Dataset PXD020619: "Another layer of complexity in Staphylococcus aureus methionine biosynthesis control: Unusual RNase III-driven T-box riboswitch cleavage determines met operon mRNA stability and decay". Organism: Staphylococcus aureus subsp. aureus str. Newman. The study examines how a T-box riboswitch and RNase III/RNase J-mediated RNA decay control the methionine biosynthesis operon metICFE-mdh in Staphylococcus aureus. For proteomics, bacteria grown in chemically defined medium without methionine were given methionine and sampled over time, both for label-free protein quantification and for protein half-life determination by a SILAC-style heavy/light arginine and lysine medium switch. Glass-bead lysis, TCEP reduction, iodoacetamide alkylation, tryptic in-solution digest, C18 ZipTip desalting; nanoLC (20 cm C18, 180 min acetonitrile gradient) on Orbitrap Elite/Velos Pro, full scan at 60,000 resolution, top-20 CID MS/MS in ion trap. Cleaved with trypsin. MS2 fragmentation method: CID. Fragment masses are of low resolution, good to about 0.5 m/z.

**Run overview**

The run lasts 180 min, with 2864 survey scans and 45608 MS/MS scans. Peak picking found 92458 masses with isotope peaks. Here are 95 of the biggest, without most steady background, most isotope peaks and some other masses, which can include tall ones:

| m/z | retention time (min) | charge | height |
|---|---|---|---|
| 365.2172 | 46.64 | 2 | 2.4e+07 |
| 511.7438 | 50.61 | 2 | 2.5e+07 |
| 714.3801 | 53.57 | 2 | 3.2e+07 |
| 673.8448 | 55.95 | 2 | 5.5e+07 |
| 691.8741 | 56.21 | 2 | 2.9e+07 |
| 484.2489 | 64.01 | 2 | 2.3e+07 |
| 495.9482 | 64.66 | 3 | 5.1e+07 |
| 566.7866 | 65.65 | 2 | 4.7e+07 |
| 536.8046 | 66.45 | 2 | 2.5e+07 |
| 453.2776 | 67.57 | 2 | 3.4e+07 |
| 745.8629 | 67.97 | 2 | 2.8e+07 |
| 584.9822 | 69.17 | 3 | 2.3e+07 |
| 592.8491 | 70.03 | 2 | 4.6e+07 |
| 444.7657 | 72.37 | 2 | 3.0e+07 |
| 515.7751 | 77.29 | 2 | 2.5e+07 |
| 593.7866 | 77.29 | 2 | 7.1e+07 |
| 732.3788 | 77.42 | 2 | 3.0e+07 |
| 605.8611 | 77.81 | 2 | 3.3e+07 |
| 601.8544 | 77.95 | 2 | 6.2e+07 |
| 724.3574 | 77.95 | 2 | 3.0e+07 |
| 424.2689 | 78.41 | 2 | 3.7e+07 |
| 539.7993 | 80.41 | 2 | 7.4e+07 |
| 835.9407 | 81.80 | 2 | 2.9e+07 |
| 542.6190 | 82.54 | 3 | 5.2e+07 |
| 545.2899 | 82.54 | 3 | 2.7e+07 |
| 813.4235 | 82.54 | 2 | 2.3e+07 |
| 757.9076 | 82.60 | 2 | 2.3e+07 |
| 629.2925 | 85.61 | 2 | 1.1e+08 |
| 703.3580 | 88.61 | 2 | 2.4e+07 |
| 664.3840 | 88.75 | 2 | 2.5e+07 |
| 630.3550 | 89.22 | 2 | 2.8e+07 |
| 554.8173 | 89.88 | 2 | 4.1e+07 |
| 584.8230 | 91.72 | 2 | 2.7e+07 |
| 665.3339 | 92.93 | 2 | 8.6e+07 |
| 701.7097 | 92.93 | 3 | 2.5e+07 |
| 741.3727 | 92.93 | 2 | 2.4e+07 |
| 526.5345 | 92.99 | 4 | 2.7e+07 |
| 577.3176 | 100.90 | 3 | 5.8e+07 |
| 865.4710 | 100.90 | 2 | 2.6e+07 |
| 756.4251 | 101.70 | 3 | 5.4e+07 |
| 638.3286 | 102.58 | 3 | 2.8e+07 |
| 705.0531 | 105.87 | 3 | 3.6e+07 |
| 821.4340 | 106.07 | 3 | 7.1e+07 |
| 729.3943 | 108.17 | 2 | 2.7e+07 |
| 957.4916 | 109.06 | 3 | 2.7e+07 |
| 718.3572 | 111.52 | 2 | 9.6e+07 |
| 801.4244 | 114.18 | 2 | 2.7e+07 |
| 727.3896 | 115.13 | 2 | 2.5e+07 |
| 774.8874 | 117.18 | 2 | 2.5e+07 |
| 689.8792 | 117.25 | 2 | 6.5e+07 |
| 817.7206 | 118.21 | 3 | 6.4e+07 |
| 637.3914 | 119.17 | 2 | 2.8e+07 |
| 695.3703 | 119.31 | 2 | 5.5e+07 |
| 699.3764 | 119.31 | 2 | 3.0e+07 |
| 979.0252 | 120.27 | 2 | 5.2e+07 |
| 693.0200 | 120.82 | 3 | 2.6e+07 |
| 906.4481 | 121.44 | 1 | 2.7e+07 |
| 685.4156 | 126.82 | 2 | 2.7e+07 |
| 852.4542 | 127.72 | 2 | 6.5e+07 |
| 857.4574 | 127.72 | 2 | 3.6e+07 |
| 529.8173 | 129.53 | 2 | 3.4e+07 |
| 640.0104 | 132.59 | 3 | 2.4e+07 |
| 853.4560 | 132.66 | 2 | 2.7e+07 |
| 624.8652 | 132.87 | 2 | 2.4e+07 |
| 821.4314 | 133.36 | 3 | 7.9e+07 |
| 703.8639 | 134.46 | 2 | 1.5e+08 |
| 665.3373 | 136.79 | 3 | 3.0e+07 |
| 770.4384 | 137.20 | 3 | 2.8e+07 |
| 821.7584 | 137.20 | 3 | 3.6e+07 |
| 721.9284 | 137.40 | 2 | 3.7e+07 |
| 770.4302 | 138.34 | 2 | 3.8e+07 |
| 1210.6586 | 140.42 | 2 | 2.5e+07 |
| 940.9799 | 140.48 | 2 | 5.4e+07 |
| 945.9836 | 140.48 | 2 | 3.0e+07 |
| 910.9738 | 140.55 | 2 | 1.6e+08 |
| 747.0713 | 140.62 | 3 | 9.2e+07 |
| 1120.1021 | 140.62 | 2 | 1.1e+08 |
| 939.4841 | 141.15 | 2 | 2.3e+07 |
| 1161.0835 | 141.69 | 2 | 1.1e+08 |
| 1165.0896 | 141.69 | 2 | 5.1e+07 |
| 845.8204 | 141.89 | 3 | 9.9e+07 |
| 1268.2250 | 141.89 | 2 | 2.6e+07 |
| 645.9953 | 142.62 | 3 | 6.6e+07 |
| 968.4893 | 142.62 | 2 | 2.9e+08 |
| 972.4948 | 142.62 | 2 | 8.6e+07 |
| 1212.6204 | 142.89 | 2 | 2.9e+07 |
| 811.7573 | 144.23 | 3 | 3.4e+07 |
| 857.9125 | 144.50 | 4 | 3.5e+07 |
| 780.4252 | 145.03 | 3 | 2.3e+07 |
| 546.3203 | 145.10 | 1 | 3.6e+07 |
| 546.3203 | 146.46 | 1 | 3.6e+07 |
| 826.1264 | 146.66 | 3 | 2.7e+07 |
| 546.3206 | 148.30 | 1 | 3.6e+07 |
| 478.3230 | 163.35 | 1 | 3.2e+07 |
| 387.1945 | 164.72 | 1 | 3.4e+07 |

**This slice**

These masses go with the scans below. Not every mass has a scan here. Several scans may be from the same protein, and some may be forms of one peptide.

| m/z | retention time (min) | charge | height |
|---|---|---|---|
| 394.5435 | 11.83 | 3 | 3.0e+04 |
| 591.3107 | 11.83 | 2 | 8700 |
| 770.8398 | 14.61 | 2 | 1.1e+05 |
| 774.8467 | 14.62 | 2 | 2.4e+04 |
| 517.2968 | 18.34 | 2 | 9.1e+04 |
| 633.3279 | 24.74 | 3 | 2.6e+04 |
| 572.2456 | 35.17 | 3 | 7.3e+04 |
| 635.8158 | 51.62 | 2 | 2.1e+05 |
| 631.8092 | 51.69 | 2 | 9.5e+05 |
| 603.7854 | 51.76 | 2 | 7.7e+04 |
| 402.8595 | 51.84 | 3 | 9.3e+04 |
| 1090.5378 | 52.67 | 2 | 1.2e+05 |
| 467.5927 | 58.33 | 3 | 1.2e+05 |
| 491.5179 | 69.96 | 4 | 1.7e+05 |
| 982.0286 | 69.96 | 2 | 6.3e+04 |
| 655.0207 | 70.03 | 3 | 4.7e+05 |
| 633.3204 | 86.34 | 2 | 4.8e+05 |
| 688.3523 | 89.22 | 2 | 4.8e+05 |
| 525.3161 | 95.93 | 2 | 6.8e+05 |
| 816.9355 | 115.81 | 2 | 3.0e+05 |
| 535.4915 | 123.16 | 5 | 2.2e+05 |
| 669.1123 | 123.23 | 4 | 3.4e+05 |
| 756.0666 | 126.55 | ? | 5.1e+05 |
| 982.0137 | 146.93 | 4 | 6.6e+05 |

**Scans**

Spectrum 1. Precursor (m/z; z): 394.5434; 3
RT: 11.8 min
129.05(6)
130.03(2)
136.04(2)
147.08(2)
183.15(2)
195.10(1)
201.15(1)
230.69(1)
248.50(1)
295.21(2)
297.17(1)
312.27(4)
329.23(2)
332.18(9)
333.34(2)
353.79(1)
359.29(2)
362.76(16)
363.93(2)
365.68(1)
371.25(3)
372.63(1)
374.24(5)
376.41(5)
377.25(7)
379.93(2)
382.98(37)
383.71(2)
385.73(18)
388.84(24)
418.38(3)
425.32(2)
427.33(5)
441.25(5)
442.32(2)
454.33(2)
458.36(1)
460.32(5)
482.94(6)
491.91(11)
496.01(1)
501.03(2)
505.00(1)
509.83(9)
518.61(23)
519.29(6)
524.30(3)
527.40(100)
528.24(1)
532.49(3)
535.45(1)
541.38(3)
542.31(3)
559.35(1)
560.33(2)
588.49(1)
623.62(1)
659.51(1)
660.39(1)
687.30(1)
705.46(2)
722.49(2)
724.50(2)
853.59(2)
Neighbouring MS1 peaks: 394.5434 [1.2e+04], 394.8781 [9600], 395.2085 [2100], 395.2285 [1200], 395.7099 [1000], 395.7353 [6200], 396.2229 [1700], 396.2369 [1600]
Ions assigned: 147.08 -> y(1); 332.18 -> y(3); 460.32 -> y(4); 362.76 -> y(6)++; 427.33 -> y(7)++; 491.91 -> y(8)++; 527.40 -> y(9)++; 722.49 -> b(6); 441.25 -> b(4)-NH3; 518.61 -> b(9)++ or y(9)-H2O++; 388.84 -> precursor-H2O+++; 136.04 -> imm. Y
Ranking:
* KAEETYKGQK | confident, 99%
From: Uncharacterized protein (NWMN_0364, A0A0H3K685)

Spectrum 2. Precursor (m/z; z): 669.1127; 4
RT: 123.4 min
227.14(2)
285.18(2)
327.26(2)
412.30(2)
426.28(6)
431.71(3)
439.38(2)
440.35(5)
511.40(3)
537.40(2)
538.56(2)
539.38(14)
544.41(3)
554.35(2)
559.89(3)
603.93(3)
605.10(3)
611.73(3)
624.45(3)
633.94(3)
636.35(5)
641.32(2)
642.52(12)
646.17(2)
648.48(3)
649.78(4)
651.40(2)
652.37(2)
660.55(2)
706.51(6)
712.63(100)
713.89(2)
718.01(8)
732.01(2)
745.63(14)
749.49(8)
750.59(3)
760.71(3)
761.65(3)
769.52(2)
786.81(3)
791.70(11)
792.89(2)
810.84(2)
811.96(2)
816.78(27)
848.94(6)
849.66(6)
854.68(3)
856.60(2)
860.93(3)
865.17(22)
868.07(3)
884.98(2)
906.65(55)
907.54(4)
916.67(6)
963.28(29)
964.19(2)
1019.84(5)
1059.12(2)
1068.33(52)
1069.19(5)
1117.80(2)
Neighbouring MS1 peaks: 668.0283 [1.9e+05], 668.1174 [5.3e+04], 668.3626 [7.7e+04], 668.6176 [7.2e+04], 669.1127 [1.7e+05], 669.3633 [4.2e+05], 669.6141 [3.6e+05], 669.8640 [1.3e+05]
Ions assigned: 718.01 -> y(12)++; 791.70 -> y(13)++; 848.94 -> y(14)++; 906.65 -> y(15)++; 963.28 -> y(16)++; 642.52 -> y(16)+++; 1068.33 -> y(18)++; 712.63 -> y(18)+++; 1117.80 -> y(19)++; 745.63 -> y(19)+++; 816.78 -> y(22)+++; 227.14 -> b(2); 440.35 -> b(5); 539.38 -> b(6); 636.35 -> b(7); 749.49 -> b(8); 750.59 -> b(8) iso1
Ranking:
* ILAAAVPLLDDFDIELTEAHHNKK | confident, 99%
From: 4-hydroxy-tetrahydrodipicolinate reductase (dapB, A6QGU7)

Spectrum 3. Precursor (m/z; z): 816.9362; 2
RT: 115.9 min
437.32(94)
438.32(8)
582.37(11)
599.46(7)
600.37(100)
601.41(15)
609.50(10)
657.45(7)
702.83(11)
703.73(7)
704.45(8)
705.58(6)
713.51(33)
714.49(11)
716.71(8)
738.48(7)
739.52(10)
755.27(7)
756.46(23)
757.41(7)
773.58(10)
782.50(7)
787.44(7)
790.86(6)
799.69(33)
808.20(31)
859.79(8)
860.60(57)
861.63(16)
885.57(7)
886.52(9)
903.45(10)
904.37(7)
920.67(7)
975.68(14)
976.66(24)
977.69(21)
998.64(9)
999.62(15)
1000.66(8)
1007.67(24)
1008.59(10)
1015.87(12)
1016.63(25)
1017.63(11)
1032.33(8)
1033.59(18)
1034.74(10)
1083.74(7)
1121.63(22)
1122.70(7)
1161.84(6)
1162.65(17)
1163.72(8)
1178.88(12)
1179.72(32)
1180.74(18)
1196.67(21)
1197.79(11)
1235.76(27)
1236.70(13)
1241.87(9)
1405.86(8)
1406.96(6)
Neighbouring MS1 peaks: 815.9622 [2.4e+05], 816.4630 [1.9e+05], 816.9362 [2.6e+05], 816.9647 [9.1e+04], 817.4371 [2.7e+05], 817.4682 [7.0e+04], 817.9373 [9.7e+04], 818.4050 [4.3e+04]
Ions assigned: 437.32 -> y(4); 600.37 -> y(5); 713.51 -> y(6); 860.60 -> y(7); 1007.67 -> y(8); 1121.63 -> y(9); 1235.76 -> y(10); 1405.86 -> y(12); 773.58 -> b(7); 920.67 -> b(8); 1033.59 -> b(9); 1196.67 -> b(10); 582.37 -> y(5)-H2O; 756.46 -> b(7)-NH3; 903.45 -> b(8)-NH3; 1016.63 -> b(9)-NH3; 1179.72 -> b(10)-NH3; 808.20 -> precursor-H2O++; 438.32 -> y(4) iso1; 601.41 -> y(5) iso1; 714.49 -> y(6) iso1; 757.41 -> b(7)-NH3 iso1; 861.63 -> y(7) iso1; 904.37 -> b(8)-NH3 iso1; 1008.59 -> y(8) iso1; 1017.63 -> b(9)-NH3 iso1; 1034.74 -> b(9) iso1; 1122.70 -> y(9) iso1; 1180.74 -> b(10)-NH3 iso1; 1197.79 -> b(10) iso1; 1236.70 -> y(10) iso1; 1406.96 -> y(12) iso1
Ranking:
* LNGLNNFFIYPGQK[Label:13C(6)15N(2)] | confident, 99%
From: N-acetylmuramoyl-L-alanine amidase sle1 (sle1, P0C1U7)

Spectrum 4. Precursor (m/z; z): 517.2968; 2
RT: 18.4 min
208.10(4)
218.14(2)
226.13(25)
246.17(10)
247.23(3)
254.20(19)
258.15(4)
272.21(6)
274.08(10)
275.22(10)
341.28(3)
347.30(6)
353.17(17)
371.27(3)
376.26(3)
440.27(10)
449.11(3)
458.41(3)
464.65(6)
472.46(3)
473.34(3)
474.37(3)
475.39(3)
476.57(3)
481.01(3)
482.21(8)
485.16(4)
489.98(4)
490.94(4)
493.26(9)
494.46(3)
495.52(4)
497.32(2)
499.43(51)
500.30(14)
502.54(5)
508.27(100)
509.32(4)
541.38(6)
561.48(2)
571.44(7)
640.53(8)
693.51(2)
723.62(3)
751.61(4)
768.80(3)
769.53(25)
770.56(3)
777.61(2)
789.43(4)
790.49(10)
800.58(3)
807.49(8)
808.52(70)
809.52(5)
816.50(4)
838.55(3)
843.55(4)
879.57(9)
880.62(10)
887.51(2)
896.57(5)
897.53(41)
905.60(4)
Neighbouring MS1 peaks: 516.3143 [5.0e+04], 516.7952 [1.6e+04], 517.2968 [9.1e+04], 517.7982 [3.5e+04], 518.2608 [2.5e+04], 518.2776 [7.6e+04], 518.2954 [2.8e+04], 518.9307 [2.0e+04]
Ions assigned: 226.13 -> y(2); 341.28 -> y(3); 541.38 -> y(5); 640.53 -> y(6); 769.53 -> y(7); 897.53 -> y(8); 493.26 -> b(4); 693.51 -> b(6); 808.52 -> b(7); 879.57 -> b(8); 376.26 -> b(3)-H2O; 475.39 -> b(4)-H2O; 790.49 -> b(7)-H2O; 508.27 -> precursor-H2O++; 770.56 -> y(7) iso1; 809.52 -> b(7) iso1
Ranking:
* K[Label:13C(6)15N(2)]QEVTVDAK[Label:13C(6)15N(2)] | confident, 99%
From: Uncharacterized protein (NWMN_0364, A0A0H3K685)

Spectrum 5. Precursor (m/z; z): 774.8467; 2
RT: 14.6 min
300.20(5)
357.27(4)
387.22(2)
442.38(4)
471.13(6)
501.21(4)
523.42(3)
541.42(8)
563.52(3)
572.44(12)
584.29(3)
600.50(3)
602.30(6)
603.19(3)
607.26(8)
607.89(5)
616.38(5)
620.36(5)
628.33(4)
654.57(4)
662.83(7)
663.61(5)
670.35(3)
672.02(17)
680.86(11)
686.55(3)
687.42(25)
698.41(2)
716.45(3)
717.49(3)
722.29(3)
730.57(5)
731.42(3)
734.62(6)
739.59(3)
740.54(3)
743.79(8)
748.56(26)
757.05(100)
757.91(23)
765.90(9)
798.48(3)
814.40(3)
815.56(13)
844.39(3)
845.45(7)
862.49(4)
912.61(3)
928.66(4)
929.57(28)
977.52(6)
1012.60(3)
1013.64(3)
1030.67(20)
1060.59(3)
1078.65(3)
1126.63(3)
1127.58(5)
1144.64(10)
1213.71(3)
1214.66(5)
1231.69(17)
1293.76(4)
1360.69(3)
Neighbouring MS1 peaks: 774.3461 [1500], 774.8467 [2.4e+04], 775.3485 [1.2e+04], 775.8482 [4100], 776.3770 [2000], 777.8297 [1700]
Ions assigned: 357.27 -> y(3); 572.44 -> y(5); 687.42 -> y(6); 815.56 -> y(7); 929.57 -> y(8); 1030.67 -> y(9); 1144.64 -> y(10); 1231.69 -> y(11); 616.38 -> y(11)++; 1360.69 -> y(12); 680.86 -> y(12)++; 620.36 -> b(6); 862.49 -> b(8); 977.52 -> b(9); 1078.65 -> b(10); 1293.76 -> b(12); 670.35 -> y(6)-NH3; 798.48 -> y(7)-NH3; 912.61 -> y(8)-NH3; 1012.60 -> y(9)-H2O; 1013.64 -> y(9)-NH3; 1126.63 -> y(10)-H2O; 1127.58 -> y(10)-NH3; 1213.71 -> y(11)-H2O; 1214.66 -> y(11)-NH3; 672.02 -> y(12)-H2O++; 300.20 -> b(3)-H2O; 387.22 -> b(4)-H2O; 501.21 -> b(5)-H2O; 602.30 -> b(6)-H2O; 716.45 -> b(7)-H2O; 844.39 -> b(8)-H2O; 845.45 -> b(8)-NH3; 1060.59 -> b(10)-H2O; 765.90 -> precursor-H2O++; 603.19 -> b(6)-H2O iso1
Ranking:
* STESNTNQDTNTTK[Label:13C(6)15N(2)] | confident, 99%
From: Uncharacterized protein (NWMN_0364, A0A0H3K685)

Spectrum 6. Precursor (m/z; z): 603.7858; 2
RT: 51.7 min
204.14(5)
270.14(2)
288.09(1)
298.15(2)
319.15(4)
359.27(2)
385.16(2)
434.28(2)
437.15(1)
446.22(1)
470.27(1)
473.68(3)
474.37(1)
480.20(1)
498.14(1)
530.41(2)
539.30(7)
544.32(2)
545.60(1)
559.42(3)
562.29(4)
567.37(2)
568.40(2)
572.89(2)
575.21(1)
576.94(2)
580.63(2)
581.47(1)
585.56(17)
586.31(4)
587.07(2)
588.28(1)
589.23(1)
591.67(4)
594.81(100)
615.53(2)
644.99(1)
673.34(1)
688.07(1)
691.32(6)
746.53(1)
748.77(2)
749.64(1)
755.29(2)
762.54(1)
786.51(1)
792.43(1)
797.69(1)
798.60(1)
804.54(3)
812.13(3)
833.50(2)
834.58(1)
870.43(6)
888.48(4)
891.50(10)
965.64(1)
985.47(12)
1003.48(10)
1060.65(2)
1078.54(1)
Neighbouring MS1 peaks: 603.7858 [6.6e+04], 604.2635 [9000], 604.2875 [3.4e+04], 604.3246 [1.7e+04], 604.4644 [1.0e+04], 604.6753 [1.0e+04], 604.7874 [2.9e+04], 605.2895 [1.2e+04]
Ions assigned: 204.14 -> y(2); 319.15 -> y(3); 562.29 -> y(5); 691.32 -> y(6); 804.54 -> y(7); 891.50 -> y(8); 539.30 -> y(9)++; 888.48 -> b(7); 1003.48 -> b(8); 870.43 -> b(7)-H2O; 985.47 -> b(8)-H2O; 594.81 -> precursor-H2O++
Ranking:
* EWSLEKDDGK | confident, 99%
From: Uncharacterized protein (NWMN_0364, A0A0H3K685)

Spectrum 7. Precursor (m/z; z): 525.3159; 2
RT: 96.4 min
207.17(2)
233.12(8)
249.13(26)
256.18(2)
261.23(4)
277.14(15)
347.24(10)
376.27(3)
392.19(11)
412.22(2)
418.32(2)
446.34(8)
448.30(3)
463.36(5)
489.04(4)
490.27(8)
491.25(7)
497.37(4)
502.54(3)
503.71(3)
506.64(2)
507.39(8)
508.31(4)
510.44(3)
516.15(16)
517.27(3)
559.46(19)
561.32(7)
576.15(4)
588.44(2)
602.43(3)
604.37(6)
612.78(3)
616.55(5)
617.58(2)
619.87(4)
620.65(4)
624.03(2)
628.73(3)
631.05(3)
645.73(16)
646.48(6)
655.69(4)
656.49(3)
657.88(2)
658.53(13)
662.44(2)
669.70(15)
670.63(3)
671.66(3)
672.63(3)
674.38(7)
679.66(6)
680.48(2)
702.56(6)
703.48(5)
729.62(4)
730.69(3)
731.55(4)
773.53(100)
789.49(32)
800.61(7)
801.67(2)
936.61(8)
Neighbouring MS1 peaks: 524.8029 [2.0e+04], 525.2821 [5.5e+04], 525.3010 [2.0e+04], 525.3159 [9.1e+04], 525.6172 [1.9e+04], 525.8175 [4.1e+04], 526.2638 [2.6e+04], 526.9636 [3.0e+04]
Ions assigned: 347.24 -> y(3); 446.34 -> y(4); 559.46 -> y(5); 658.53 -> y(6); 773.53 -> y(7); 936.61 -> y(8); 277.14 -> b(2); 392.19 -> b(3); 604.37 -> b(5); 703.48 -> b(6); 249.13 -> a(2); 516.15 -> precursor-H2O++
Ranking:
* LYDVIVSLK | confident, 99%
From: 4-hydroxy-tetrahydrodipicolinate reductase (dapB, A6QGU7)

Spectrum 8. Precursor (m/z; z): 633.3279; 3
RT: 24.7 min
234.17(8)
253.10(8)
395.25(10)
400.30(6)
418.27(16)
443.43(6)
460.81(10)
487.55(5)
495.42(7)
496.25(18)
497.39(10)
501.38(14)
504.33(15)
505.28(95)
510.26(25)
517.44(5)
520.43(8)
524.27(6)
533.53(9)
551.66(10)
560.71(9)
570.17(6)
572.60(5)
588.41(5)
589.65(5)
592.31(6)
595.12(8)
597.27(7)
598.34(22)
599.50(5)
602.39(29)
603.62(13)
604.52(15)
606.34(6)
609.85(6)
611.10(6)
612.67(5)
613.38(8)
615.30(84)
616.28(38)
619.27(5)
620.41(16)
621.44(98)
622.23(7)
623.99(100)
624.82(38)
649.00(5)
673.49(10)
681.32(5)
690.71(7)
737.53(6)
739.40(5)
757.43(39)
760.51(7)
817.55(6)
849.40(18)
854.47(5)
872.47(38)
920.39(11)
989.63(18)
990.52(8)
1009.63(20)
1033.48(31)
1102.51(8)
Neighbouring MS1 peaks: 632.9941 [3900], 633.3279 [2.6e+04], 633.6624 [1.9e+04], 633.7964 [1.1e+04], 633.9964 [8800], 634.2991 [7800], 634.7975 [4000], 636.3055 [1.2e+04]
Ions assigned: 400.30 -> y(3); 501.38 -> y(4); 602.39 -> y(5); 673.49 -> y(6); 760.51 -> y(7); 817.55 -> y(8); 621.44 -> b(6); 570.17 -> b(12)++; 613.38 -> b(13)++; 649.00 -> b(14)++; 560.71 -> y(11)++ or b(12)-H2O++
Ranking:
* LK[Label:13C(6)15N(2)]VTGNASTNSGSATTTNR[Label:13C(6)15N(4)] | confident, 99%
From: N-acetylmuramoyl-L-alanine amidase sle1 (sle1, P0C1U7)

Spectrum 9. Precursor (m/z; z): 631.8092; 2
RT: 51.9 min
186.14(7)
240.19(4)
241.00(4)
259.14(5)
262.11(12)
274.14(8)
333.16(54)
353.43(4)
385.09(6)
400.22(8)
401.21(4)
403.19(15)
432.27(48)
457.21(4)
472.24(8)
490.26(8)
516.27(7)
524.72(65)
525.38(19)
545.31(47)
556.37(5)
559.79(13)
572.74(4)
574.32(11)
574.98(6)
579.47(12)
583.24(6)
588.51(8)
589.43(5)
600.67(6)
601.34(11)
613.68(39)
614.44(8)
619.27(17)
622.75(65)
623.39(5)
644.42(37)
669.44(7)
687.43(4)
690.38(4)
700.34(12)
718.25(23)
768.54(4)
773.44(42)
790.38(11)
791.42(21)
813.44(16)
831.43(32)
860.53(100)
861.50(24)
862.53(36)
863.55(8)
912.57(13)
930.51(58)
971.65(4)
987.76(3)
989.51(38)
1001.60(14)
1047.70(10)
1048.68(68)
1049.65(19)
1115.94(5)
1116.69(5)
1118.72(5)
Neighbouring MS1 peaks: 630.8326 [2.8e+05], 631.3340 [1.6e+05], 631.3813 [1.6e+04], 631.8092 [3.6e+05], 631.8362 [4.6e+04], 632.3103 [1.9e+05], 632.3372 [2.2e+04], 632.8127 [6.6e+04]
Ions assigned: 262.11 -> y(2); 333.16 -> y(3); 432.27 -> y(4); 545.31 -> y(5); 644.42 -> y(6); 773.44 -> y(7); 860.53 -> y(8); 989.51 -> y(9); 1118.72 -> y(10); 559.79 -> y(10)++; 588.51 -> y(11)++; 274.14 -> b(3); 403.19 -> b(4); 490.26 -> b(5); 619.27 -> b(6); 718.25 -> b(7); 831.43 -> b(8); 930.51 -> b(9); 1001.60 -> b(10); 971.65 -> y(9)-H2O; 579.47 -> y(11)-H2O++; 385.09 -> b(4)-H2O; 472.24 -> b(5)-H2O; 601.34 -> b(6)-H2O; 700.34 -> b(7)-H2O; 813.44 -> b(8)-H2O; 912.57 -> b(9)-H2O; 690.38 -> a(7); 622.75 -> precursor-H2O++; 861.50 -> y(8) iso1
Ranking:
* SGEESEVLVADK | confident, 99%
From: Uncharacterized protein (NWMN_0364, A0A0H3K685)

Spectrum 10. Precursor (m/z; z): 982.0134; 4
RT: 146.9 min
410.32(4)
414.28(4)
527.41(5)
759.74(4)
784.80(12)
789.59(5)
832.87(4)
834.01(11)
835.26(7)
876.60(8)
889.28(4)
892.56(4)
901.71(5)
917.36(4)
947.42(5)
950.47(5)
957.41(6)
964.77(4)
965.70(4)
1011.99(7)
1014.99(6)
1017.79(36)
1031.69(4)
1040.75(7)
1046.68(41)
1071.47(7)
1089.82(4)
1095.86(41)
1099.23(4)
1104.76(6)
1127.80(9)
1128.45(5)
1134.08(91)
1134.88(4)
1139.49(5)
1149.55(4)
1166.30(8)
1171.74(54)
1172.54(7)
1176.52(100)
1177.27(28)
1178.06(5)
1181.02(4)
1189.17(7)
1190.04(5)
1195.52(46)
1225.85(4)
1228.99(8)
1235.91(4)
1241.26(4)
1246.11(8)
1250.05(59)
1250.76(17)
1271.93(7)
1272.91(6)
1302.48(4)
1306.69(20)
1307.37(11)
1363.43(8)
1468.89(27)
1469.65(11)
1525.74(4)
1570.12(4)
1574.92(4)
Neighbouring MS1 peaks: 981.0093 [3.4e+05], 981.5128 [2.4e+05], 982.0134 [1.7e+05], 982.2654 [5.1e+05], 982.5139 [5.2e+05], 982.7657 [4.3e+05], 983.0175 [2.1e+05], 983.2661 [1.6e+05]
Ions assigned: 892.56 -> y(16)++; 1127.80 -> y(20)++; 1176.52 -> y(21)++; 784.80 -> y(21)+++; 1250.05 -> y(22)++; 1306.69 -> y(23)++; 1046.68 -> y(28)+++; 1134.08 -> y(30)+++; 1171.74 -> y(31)+++; 414.28 -> b(5); 527.41 -> b(6); 876.60 -> b(9); 1574.92 -> b(15)
Ranking:
* GADVAIDFSNPNLLFPLLDEDFHLPLVVATTGEKEK | probable, 90%
From: 4-hydroxy-tetrahydrodipicolinate reductase (dapB, A6QGU7)

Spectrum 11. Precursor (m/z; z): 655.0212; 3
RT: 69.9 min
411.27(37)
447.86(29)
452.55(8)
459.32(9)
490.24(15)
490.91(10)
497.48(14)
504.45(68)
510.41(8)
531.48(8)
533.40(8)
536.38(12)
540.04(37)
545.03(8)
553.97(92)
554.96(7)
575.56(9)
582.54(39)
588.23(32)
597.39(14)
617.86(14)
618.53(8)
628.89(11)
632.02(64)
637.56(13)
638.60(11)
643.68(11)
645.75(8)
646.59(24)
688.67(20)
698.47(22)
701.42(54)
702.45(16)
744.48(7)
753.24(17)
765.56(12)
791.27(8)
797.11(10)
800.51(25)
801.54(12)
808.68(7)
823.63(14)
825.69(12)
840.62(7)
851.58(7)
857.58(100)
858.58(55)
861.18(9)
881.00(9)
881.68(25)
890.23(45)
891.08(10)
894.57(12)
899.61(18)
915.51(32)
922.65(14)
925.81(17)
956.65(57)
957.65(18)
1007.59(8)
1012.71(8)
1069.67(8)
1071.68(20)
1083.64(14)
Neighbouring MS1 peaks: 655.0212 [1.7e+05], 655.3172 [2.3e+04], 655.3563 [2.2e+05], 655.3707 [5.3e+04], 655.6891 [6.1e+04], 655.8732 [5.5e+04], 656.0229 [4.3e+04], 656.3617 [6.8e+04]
Ions assigned: 459.32 -> y(4); 588.23 -> y(5); 701.42 -> y(6); 800.51 -> y(7); 857.58 -> y(8); 956.65 -> y(9); 1069.67 -> y(10); 825.69 -> y(15)++; 890.23 -> y(16)++; 925.81 -> y(17)++; 765.56 -> b(7); 894.57 -> b(8); 447.86 -> b(8)++; 1007.59 -> b(9); 504.45 -> b(9)++; 553.97 -> b(10)++; 582.54 -> b(11)++; 632.02 -> b(12)++; 688.67 -> b(13)++; 753.24 -> b(14)++; 840.62 -> y(8)-NH3; 851.58 -> b(16)-H2O++; 702.45 -> y(6) iso1; 801.54 -> y(7) iso1; 858.58 -> y(8) iso1; 957.65 -> y(9) iso1
Ranking:
* LAEEKGHEIVGVIENTPK | confident, 99%
From: 4-hydroxy-tetrahydrodipicolinate reductase (dapB, A6QGU7)

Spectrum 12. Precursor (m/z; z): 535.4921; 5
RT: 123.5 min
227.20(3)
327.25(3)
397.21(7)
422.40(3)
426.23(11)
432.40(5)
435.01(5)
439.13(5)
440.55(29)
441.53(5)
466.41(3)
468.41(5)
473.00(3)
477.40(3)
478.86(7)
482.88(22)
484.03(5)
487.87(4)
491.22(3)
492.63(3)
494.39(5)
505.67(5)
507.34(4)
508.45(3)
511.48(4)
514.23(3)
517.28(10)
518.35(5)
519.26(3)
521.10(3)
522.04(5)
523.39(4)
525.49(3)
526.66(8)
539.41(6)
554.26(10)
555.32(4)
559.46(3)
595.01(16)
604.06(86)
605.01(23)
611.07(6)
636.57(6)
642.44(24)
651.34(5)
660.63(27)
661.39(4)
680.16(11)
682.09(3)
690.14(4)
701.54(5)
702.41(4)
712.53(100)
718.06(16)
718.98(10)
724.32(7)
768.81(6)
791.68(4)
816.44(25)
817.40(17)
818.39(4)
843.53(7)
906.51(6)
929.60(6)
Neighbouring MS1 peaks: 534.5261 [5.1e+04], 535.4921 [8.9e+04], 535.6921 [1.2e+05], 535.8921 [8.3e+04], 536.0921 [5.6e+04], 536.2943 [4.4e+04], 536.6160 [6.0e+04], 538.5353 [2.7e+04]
Same neutral mass as scan 2, at another charge and at about the same time. Recurring here: that scan's b(2), b(5), b(7), y(12)++, y(13)++, y(16)+++ and y(18)+++.
Ions assigned: 482.88 -> y(8)++; 604.06 -> y(10)++; 660.63 -> y(11)++; 718.06 -> y(12)++; 791.68 -> y(13)++; 642.44 -> y(16)+++; 680.16 -> y(17)+++; 712.53 -> y(18)+++; 227.20 -> b(2); 440.55 -> b(5); 636.57 -> b(7); 441.53 -> b(5) iso1
Ranking:
* ILAAAVPLLDDFDIELTEAHHNKK | confident, 99%
From: 4-hydroxy-tetrahydrodipicolinate reductase (dapB, A6QGU7)

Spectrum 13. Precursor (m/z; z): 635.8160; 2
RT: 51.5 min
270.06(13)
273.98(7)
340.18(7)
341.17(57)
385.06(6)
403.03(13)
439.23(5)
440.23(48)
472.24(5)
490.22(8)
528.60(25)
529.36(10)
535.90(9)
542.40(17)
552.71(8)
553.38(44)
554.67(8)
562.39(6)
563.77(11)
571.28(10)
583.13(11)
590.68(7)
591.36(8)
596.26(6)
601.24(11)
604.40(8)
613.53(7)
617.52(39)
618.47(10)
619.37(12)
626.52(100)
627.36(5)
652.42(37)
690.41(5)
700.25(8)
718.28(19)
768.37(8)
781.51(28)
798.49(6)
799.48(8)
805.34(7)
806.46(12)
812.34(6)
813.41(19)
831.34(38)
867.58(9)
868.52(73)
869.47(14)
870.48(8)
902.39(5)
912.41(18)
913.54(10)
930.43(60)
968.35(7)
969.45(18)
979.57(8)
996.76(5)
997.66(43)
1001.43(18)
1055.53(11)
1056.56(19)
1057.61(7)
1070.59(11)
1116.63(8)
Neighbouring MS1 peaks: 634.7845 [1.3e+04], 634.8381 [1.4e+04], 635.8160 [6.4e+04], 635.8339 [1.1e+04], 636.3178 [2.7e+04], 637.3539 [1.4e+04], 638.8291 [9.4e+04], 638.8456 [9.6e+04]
Against scan 9, the neutral mass is about 8.01 Da heavier. Recurring here: scan 9's b(3), b(4), b(5), b(7), b(8), b(9) and b(10). Shifted by that mass: that scan's y(2) to 270.06, y(3) to 341.17, y(4) to 440.23, y(5) to 553.38, y(6) to 652.42.
Ions assigned: 270.06 -> y(2); 341.17 -> y(3); 440.23 -> y(4); 553.38 -> y(5); 652.42 -> y(6); 781.51 -> y(7); 868.52 -> y(8); 997.66 -> y(9); 563.77 -> y(10)++; 273.98 -> b(3); 403.03 -> b(4); 490.22 -> b(5); 718.28 -> b(7); 831.34 -> b(8); 930.43 -> b(9); 1001.43 -> b(10); 1116.63 -> b(11); 979.57 -> y(9)-H2O; 385.06 -> b(4)-H2O; 472.24 -> b(5)-H2O; 601.24 -> b(6)-H2O; 700.25 -> b(7)-H2O; 813.41 -> b(8)-H2O; 912.41 -> b(9)-H2O; 902.39 -> a(9); 626.52 -> precursor-H2O++; 869.47 -> y(8) iso1; 913.54 -> b(9)-H2O iso1
Ranking:
* SGEESEVLVADK[Label:13C(6)15N(2)] | confident, 99%
From: Uncharacterized protein (NWMN_0364, A0A0H3K685)

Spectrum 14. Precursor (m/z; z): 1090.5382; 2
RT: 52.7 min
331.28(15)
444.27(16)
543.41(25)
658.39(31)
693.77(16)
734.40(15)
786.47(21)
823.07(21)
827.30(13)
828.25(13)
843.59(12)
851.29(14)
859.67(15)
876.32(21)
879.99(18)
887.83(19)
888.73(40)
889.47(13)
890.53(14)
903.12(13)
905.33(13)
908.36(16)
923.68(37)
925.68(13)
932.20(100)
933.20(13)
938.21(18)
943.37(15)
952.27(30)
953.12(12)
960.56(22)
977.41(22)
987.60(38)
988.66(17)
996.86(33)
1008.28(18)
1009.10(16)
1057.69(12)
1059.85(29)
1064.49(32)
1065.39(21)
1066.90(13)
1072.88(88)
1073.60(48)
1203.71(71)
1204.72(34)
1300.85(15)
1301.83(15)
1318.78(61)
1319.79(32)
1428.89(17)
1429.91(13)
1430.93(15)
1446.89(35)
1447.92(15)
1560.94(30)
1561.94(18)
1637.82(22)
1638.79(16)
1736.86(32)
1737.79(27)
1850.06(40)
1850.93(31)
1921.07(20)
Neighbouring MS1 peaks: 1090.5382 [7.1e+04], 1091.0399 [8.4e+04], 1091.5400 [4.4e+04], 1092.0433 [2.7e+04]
Compared with scan 5, this peptide measures about 631.38 Da heavier. Shared peaks include scan 5's b(9). Shifted by that mass: scan 5's y(3) to 988.66 (y(9) here), y(5) to 1203.71 (y(11) here), y(6) to 1318.78 (y(12) here), y(7) to 1446.89 (y(13) here), y(8) to 1560.94 (y(14) here).
Ions assigned: 331.28 -> y(3); 444.27 -> y(4); 543.41 -> y(5); 658.39 -> y(6); 786.47 -> y(7); 988.66 -> y(9); 1203.71 -> y(11); 1318.78 -> y(12); 1446.89 -> y(13); 1560.94 -> y(14); 888.73 -> y(16)++; 932.20 -> y(17)++; 996.86 -> y(18)++; 734.40 -> b(7); 977.41 -> b(9); 1637.82 -> b(15); 1736.86 -> b(16); 1850.06 -> b(17); 925.68 -> b(17)++; 1921.07 -> b(18); 1300.85 -> y(12)-H2O; 1301.83 -> y(12)-NH3; 1428.89 -> y(13)-H2O; 987.60 -> y(18)-H2O++; 960.56 -> b(9)-NH3; 1204.72 -> y(11) iso1; 1319.79 -> y(12) iso1; 1429.91 -> y(13)-H2O iso1; 1447.92 -> y(13) iso1; 1561.94 -> y(14) iso1; 1638.79 -> b(15) iso1; 1737.79 -> b(16) iso1; 1850.93 -> b(17) iso1
Ranking:
* STESNTNQDTNTTKDVIALK | confident, 99%
From: Uncharacterized protein (NWMN_0364, A0A0H3K685)

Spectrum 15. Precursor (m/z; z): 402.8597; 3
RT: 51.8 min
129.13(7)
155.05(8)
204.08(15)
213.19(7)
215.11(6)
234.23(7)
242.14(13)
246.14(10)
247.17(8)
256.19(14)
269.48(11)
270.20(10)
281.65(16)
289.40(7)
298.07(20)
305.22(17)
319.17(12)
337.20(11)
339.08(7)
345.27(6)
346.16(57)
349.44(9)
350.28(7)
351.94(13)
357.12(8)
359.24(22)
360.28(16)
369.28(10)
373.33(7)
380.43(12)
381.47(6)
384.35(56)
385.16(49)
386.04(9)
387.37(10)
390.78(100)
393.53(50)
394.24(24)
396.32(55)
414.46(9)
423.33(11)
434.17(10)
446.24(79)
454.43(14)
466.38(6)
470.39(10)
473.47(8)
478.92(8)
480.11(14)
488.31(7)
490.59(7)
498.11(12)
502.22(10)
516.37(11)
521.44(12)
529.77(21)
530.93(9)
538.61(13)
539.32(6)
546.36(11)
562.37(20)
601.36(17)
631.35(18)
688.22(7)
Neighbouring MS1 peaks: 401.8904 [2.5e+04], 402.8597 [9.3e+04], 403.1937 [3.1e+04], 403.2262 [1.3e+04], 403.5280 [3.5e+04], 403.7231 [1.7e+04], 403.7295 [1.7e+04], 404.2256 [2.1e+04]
Same neutral mass as scan 6, at another charge and at about the same time. The peaks in common include scan 6's y(2), y(3), y(5) and y(9)++.
Ions assigned: 204.08 -> y(2); 319.17 -> y(3); 434.17 -> y(4); 562.37 -> y(5); 281.65 -> y(5)++; 346.16 -> y(6)++; 446.24 -> y(8)++; 539.32 -> y(9)++; 516.37 -> b(4); 387.37 -> b(6)++; 502.22 -> b(8)++; 129.13 -> y(1)-H2O; 298.07 -> b(2)-H2O or y(8)+++
Ranking:
* EWSLEKDDGK | confident, 99%
From: Uncharacterized protein (NWMN_0364, A0A0H3K685)

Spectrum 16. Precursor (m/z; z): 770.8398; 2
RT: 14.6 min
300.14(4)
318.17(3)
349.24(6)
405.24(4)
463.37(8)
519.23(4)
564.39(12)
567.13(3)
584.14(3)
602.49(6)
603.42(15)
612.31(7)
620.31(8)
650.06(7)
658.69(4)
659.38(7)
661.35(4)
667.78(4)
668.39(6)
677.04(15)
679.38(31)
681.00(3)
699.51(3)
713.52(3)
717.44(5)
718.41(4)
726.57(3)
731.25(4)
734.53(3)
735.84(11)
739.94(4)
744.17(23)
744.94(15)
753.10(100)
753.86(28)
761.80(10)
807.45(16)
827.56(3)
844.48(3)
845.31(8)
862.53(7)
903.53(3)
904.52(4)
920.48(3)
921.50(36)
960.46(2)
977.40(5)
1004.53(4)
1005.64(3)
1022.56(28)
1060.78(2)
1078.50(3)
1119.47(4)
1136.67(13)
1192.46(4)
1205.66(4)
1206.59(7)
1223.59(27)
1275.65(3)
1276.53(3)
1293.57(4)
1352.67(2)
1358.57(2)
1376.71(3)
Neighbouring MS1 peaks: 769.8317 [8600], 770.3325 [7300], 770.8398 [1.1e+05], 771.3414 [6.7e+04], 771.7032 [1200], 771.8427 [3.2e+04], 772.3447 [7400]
Compared with scan 5, the neutral mass is about 8.01 Da lighter. Shared peaks include scan 5's b(6), b(8), b(9), b(10) and b(12). Moved by the same mass: scan 5's y(3) to 349.24, y(5) to 564.39, y(6) to 679.38, y(7) to 807.45, y(8) to 921.50.
Ions assigned: 349.24 -> y(3); 463.37 -> y(4); 564.39 -> y(5); 679.38 -> y(6); 807.45 -> y(7); 921.50 -> y(8); 1022.56 -> y(9); 1136.67 -> y(10); 1223.59 -> y(11); 612.31 -> y(11)++; 1352.67 -> y(12); 677.04 -> y(12)++; 318.17 -> b(3); 405.24 -> b(4); 519.23 -> b(5); 620.31 -> b(6); 862.53 -> b(8); 977.40 -> b(9); 1078.50 -> b(10); 1192.46 -> b(11); 1293.57 -> b(12); 661.35 -> y(6)-H2O; 903.53 -> y(8)-H2O; 904.52 -> y(8)-NH3; 1004.53 -> y(9)-H2O; 1119.47 -> y(10)-NH3; 1205.66 -> y(11)-H2O; 1206.59 -> y(11)-NH3; 300.14 -> b(3)-H2O; 844.48 -> b(8)-H2O; 845.31 -> b(8)-NH3; 960.46 -> b(9)-NH3; 1275.65 -> b(12)-H2O; 1376.71 -> b(13)-H2O; 603.42 -> b(6)-NH3 or y(11)-H2O++; 761.80 -> precursor-H2O++
Ranking:
* STESNTNQDTNTTK | confident, 99%
From: Uncharacterized protein (NWMN_0364, A0A0H3K685)

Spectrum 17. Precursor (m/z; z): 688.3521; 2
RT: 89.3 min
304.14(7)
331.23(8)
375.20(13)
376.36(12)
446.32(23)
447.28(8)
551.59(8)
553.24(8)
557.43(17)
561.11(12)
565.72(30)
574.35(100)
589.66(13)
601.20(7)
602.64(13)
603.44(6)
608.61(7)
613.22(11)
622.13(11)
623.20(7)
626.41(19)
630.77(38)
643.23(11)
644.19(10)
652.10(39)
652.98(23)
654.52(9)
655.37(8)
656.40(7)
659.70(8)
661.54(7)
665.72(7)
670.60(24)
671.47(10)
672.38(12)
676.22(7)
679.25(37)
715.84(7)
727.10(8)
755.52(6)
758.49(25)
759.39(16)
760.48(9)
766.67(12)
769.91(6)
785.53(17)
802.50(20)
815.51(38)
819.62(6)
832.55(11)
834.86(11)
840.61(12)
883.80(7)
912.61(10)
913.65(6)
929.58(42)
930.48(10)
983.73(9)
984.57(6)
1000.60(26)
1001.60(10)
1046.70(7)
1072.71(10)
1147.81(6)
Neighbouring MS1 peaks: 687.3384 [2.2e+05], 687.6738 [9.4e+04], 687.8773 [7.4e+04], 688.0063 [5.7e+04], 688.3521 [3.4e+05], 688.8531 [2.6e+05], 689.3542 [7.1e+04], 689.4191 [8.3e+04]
Ions assigned: 304.14 -> y(2); 375.20 -> y(3); 446.32 -> y(4); 574.35 -> y(5); 758.49 -> y(7); 815.51 -> y(8); 929.58 -> y(9); 1000.60 -> y(10); 630.77 -> y(12)++; 447.28 -> b(4); 802.50 -> b(8); 1072.71 -> b(11); 557.43 -> y(5)-NH3; 672.38 -> b(7)-NH3; 785.53 -> b(8)-NH3; 912.61 -> b(9)-H2O or y(9)-NH3; 679.25 -> precursor-H2O++
Ranking:
* DIFANGAIQAAER | confident, 99%
From: 4-hydroxy-tetrahydrodipicolinate reductase (dapB, A6QGU7)

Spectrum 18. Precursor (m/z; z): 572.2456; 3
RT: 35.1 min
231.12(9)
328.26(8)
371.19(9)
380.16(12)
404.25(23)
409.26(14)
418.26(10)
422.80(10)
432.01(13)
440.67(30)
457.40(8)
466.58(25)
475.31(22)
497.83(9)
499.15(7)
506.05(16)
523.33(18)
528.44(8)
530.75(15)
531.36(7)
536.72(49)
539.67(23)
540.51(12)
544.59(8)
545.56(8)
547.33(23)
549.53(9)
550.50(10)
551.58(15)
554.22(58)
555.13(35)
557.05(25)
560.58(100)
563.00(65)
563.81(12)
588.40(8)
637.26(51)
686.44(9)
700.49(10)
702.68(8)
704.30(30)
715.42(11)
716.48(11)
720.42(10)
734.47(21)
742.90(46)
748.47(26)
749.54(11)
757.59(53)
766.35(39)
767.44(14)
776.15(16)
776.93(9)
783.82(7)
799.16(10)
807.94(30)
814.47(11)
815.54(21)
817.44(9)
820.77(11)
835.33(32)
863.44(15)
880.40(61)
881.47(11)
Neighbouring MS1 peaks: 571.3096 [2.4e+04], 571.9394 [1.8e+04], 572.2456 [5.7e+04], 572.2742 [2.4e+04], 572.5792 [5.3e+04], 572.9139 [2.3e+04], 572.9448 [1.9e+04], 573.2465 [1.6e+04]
Ions assigned: 523.33 -> y(4); 637.26 -> y(5); 766.35 -> y(6); 880.40 -> y(7); 440.67 -> y(7)++; 742.90 -> y(12)++; 231.12 -> b(2); 704.30 -> b(6); 835.33 -> b(7); 418.26 -> b(7)++; 475.31 -> b(8)++; 539.67 -> b(9)++; 767.44 -> y(6) iso1; 881.47 -> y(7) iso1
Ranking:
* TEKEDTMNENDNFK | confident, 99%
From: Uncharacterized protein (NWMN_0364, A0A0H3K685)

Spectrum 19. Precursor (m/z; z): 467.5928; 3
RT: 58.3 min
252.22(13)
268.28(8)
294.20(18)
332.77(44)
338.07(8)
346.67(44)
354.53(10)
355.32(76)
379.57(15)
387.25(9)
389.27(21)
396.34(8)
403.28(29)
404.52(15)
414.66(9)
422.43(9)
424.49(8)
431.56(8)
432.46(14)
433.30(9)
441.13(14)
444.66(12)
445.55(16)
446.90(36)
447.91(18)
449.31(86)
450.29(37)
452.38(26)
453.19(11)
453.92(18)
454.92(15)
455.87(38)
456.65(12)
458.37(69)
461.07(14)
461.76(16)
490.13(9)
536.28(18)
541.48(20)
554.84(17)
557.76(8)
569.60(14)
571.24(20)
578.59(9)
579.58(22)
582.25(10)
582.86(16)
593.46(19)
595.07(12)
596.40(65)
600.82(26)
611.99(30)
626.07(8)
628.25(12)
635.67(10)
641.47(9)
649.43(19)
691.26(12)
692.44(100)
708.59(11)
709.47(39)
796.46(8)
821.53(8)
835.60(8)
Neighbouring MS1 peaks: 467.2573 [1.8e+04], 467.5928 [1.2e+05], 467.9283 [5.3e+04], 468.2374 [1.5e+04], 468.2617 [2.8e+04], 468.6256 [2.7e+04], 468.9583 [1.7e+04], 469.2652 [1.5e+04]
Ions assigned: 252.22 -> y(2); 596.40 -> y(5); 709.47 -> y(6); 355.32 -> y(6)++; 536.28 -> b(5); 692.44 -> b(7); 346.67 -> b(7)++; 403.28 -> b(8)++
Ranking:
* GHEIVGVIENTPK[Label:13C(6)15N(2)] | likely, 65%
From: 4-hydroxy-tetrahydrodipicolinate reductase (dapB, A6QGU7), if the peptide is right

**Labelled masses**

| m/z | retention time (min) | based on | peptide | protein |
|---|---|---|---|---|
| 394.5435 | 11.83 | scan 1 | KAEETYKGQK | Uncharacterized protein (A0A0H3K685) |
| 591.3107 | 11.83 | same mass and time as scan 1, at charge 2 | KAEETYKGQK | Uncharacterized protein (A0A0H3K685) |
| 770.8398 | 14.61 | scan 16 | STESNTNQDTNTTK | Uncharacterized protein (A0A0H3K685) |
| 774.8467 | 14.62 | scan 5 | STESNTNQDTNTTK[Label:13C(6)15N(2)] | Uncharacterized protein (A0A0H3K685) |
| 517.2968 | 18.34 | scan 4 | K[Label:13C(6)15N(2)]QEVTVDAK[Label:13C(6)15N(2)] | Uncharacterized protein (A0A0H3K685) |
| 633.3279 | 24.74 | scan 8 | LK[Label:13C(6)15N(2)]VTGNASTNSGSATTTNR[Label:13C(6)15N(4)] | sle1 |
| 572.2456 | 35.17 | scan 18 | TEKEDTMNENDNFK | Uncharacterized protein (A0A0H3K685) |
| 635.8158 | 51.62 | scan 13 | SGEESEVLVADK[Label:13C(6)15N(2)] | Uncharacterized protein (A0A0H3K685) |
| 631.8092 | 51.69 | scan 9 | SGEESEVLVADK | Uncharacterized protein (A0A0H3K685) |
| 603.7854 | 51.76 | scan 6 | EWSLEKDDGK | Uncharacterized protein (A0A0H3K685) |
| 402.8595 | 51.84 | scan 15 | EWSLEKDDGK | Uncharacterized protein (A0A0H3K685) |
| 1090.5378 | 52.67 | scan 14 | STESNTNQDTNTTKDVIALK | Uncharacterized protein (A0A0H3K685) |
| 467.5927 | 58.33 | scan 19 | GHEIVGVIENTPK[Label:13C(6)15N(2)] (uncertain) | dapB, if the peptide is right |
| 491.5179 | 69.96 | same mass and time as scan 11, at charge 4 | LAEEKGHEIVGVIENTPK | dapB |
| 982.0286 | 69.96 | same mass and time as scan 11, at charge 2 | LAEEKGHEIVGVIENTPK | dapB |
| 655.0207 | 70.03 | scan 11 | LAEEKGHEIVGVIENTPK | dapB |
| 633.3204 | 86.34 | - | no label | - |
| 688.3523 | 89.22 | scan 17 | DIFANGAIQAAER | dapB |
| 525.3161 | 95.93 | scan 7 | LYDVIVSLK | dapB |
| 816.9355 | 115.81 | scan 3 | LNGLNNFFIYPGQK[Label:13C(6)15N(2)] | sle1 |
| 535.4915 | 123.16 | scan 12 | ILAAAVPLLDDFDIELTEAHHNKK | dapB |
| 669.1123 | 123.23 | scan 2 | ILAAAVPLLDDFDIELTEAHHNKK | dapB |
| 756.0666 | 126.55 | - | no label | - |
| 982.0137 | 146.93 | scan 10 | GADVAIDFSNPNLLFPLLDEDFHLPLVVATTGEKEK | dapB |

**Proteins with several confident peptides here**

- Scans 1, 4, 5, 6, 9, 13, 14, 15, 16 and 18: 7 peptides of Uncharacterized protein (NWMN_0364, A0A0H3K685). These scans cover residues 30-49, 61-70, 92-103, 112-125, 149-158 and 171-179 of its 190 residues.
- Scans 2, 7, 10, 11, 12 and 17: 5 peptides of 4-hydroxy-tetrahydrodipicolinate reductase (dapB, A6QGU7). These scans cover residues 18-35, 51-86, 116-139, 150-158 and 214-226 of its 240 residues. Scan 19 may belong here too.
- Scans 3 and 8: 2 peptides of N-acetylmuramoyl-L-alanine amidase sle1 (sle1, P0C1U7). These scans cover residues 118-131 and 199-217 of its 334 residues.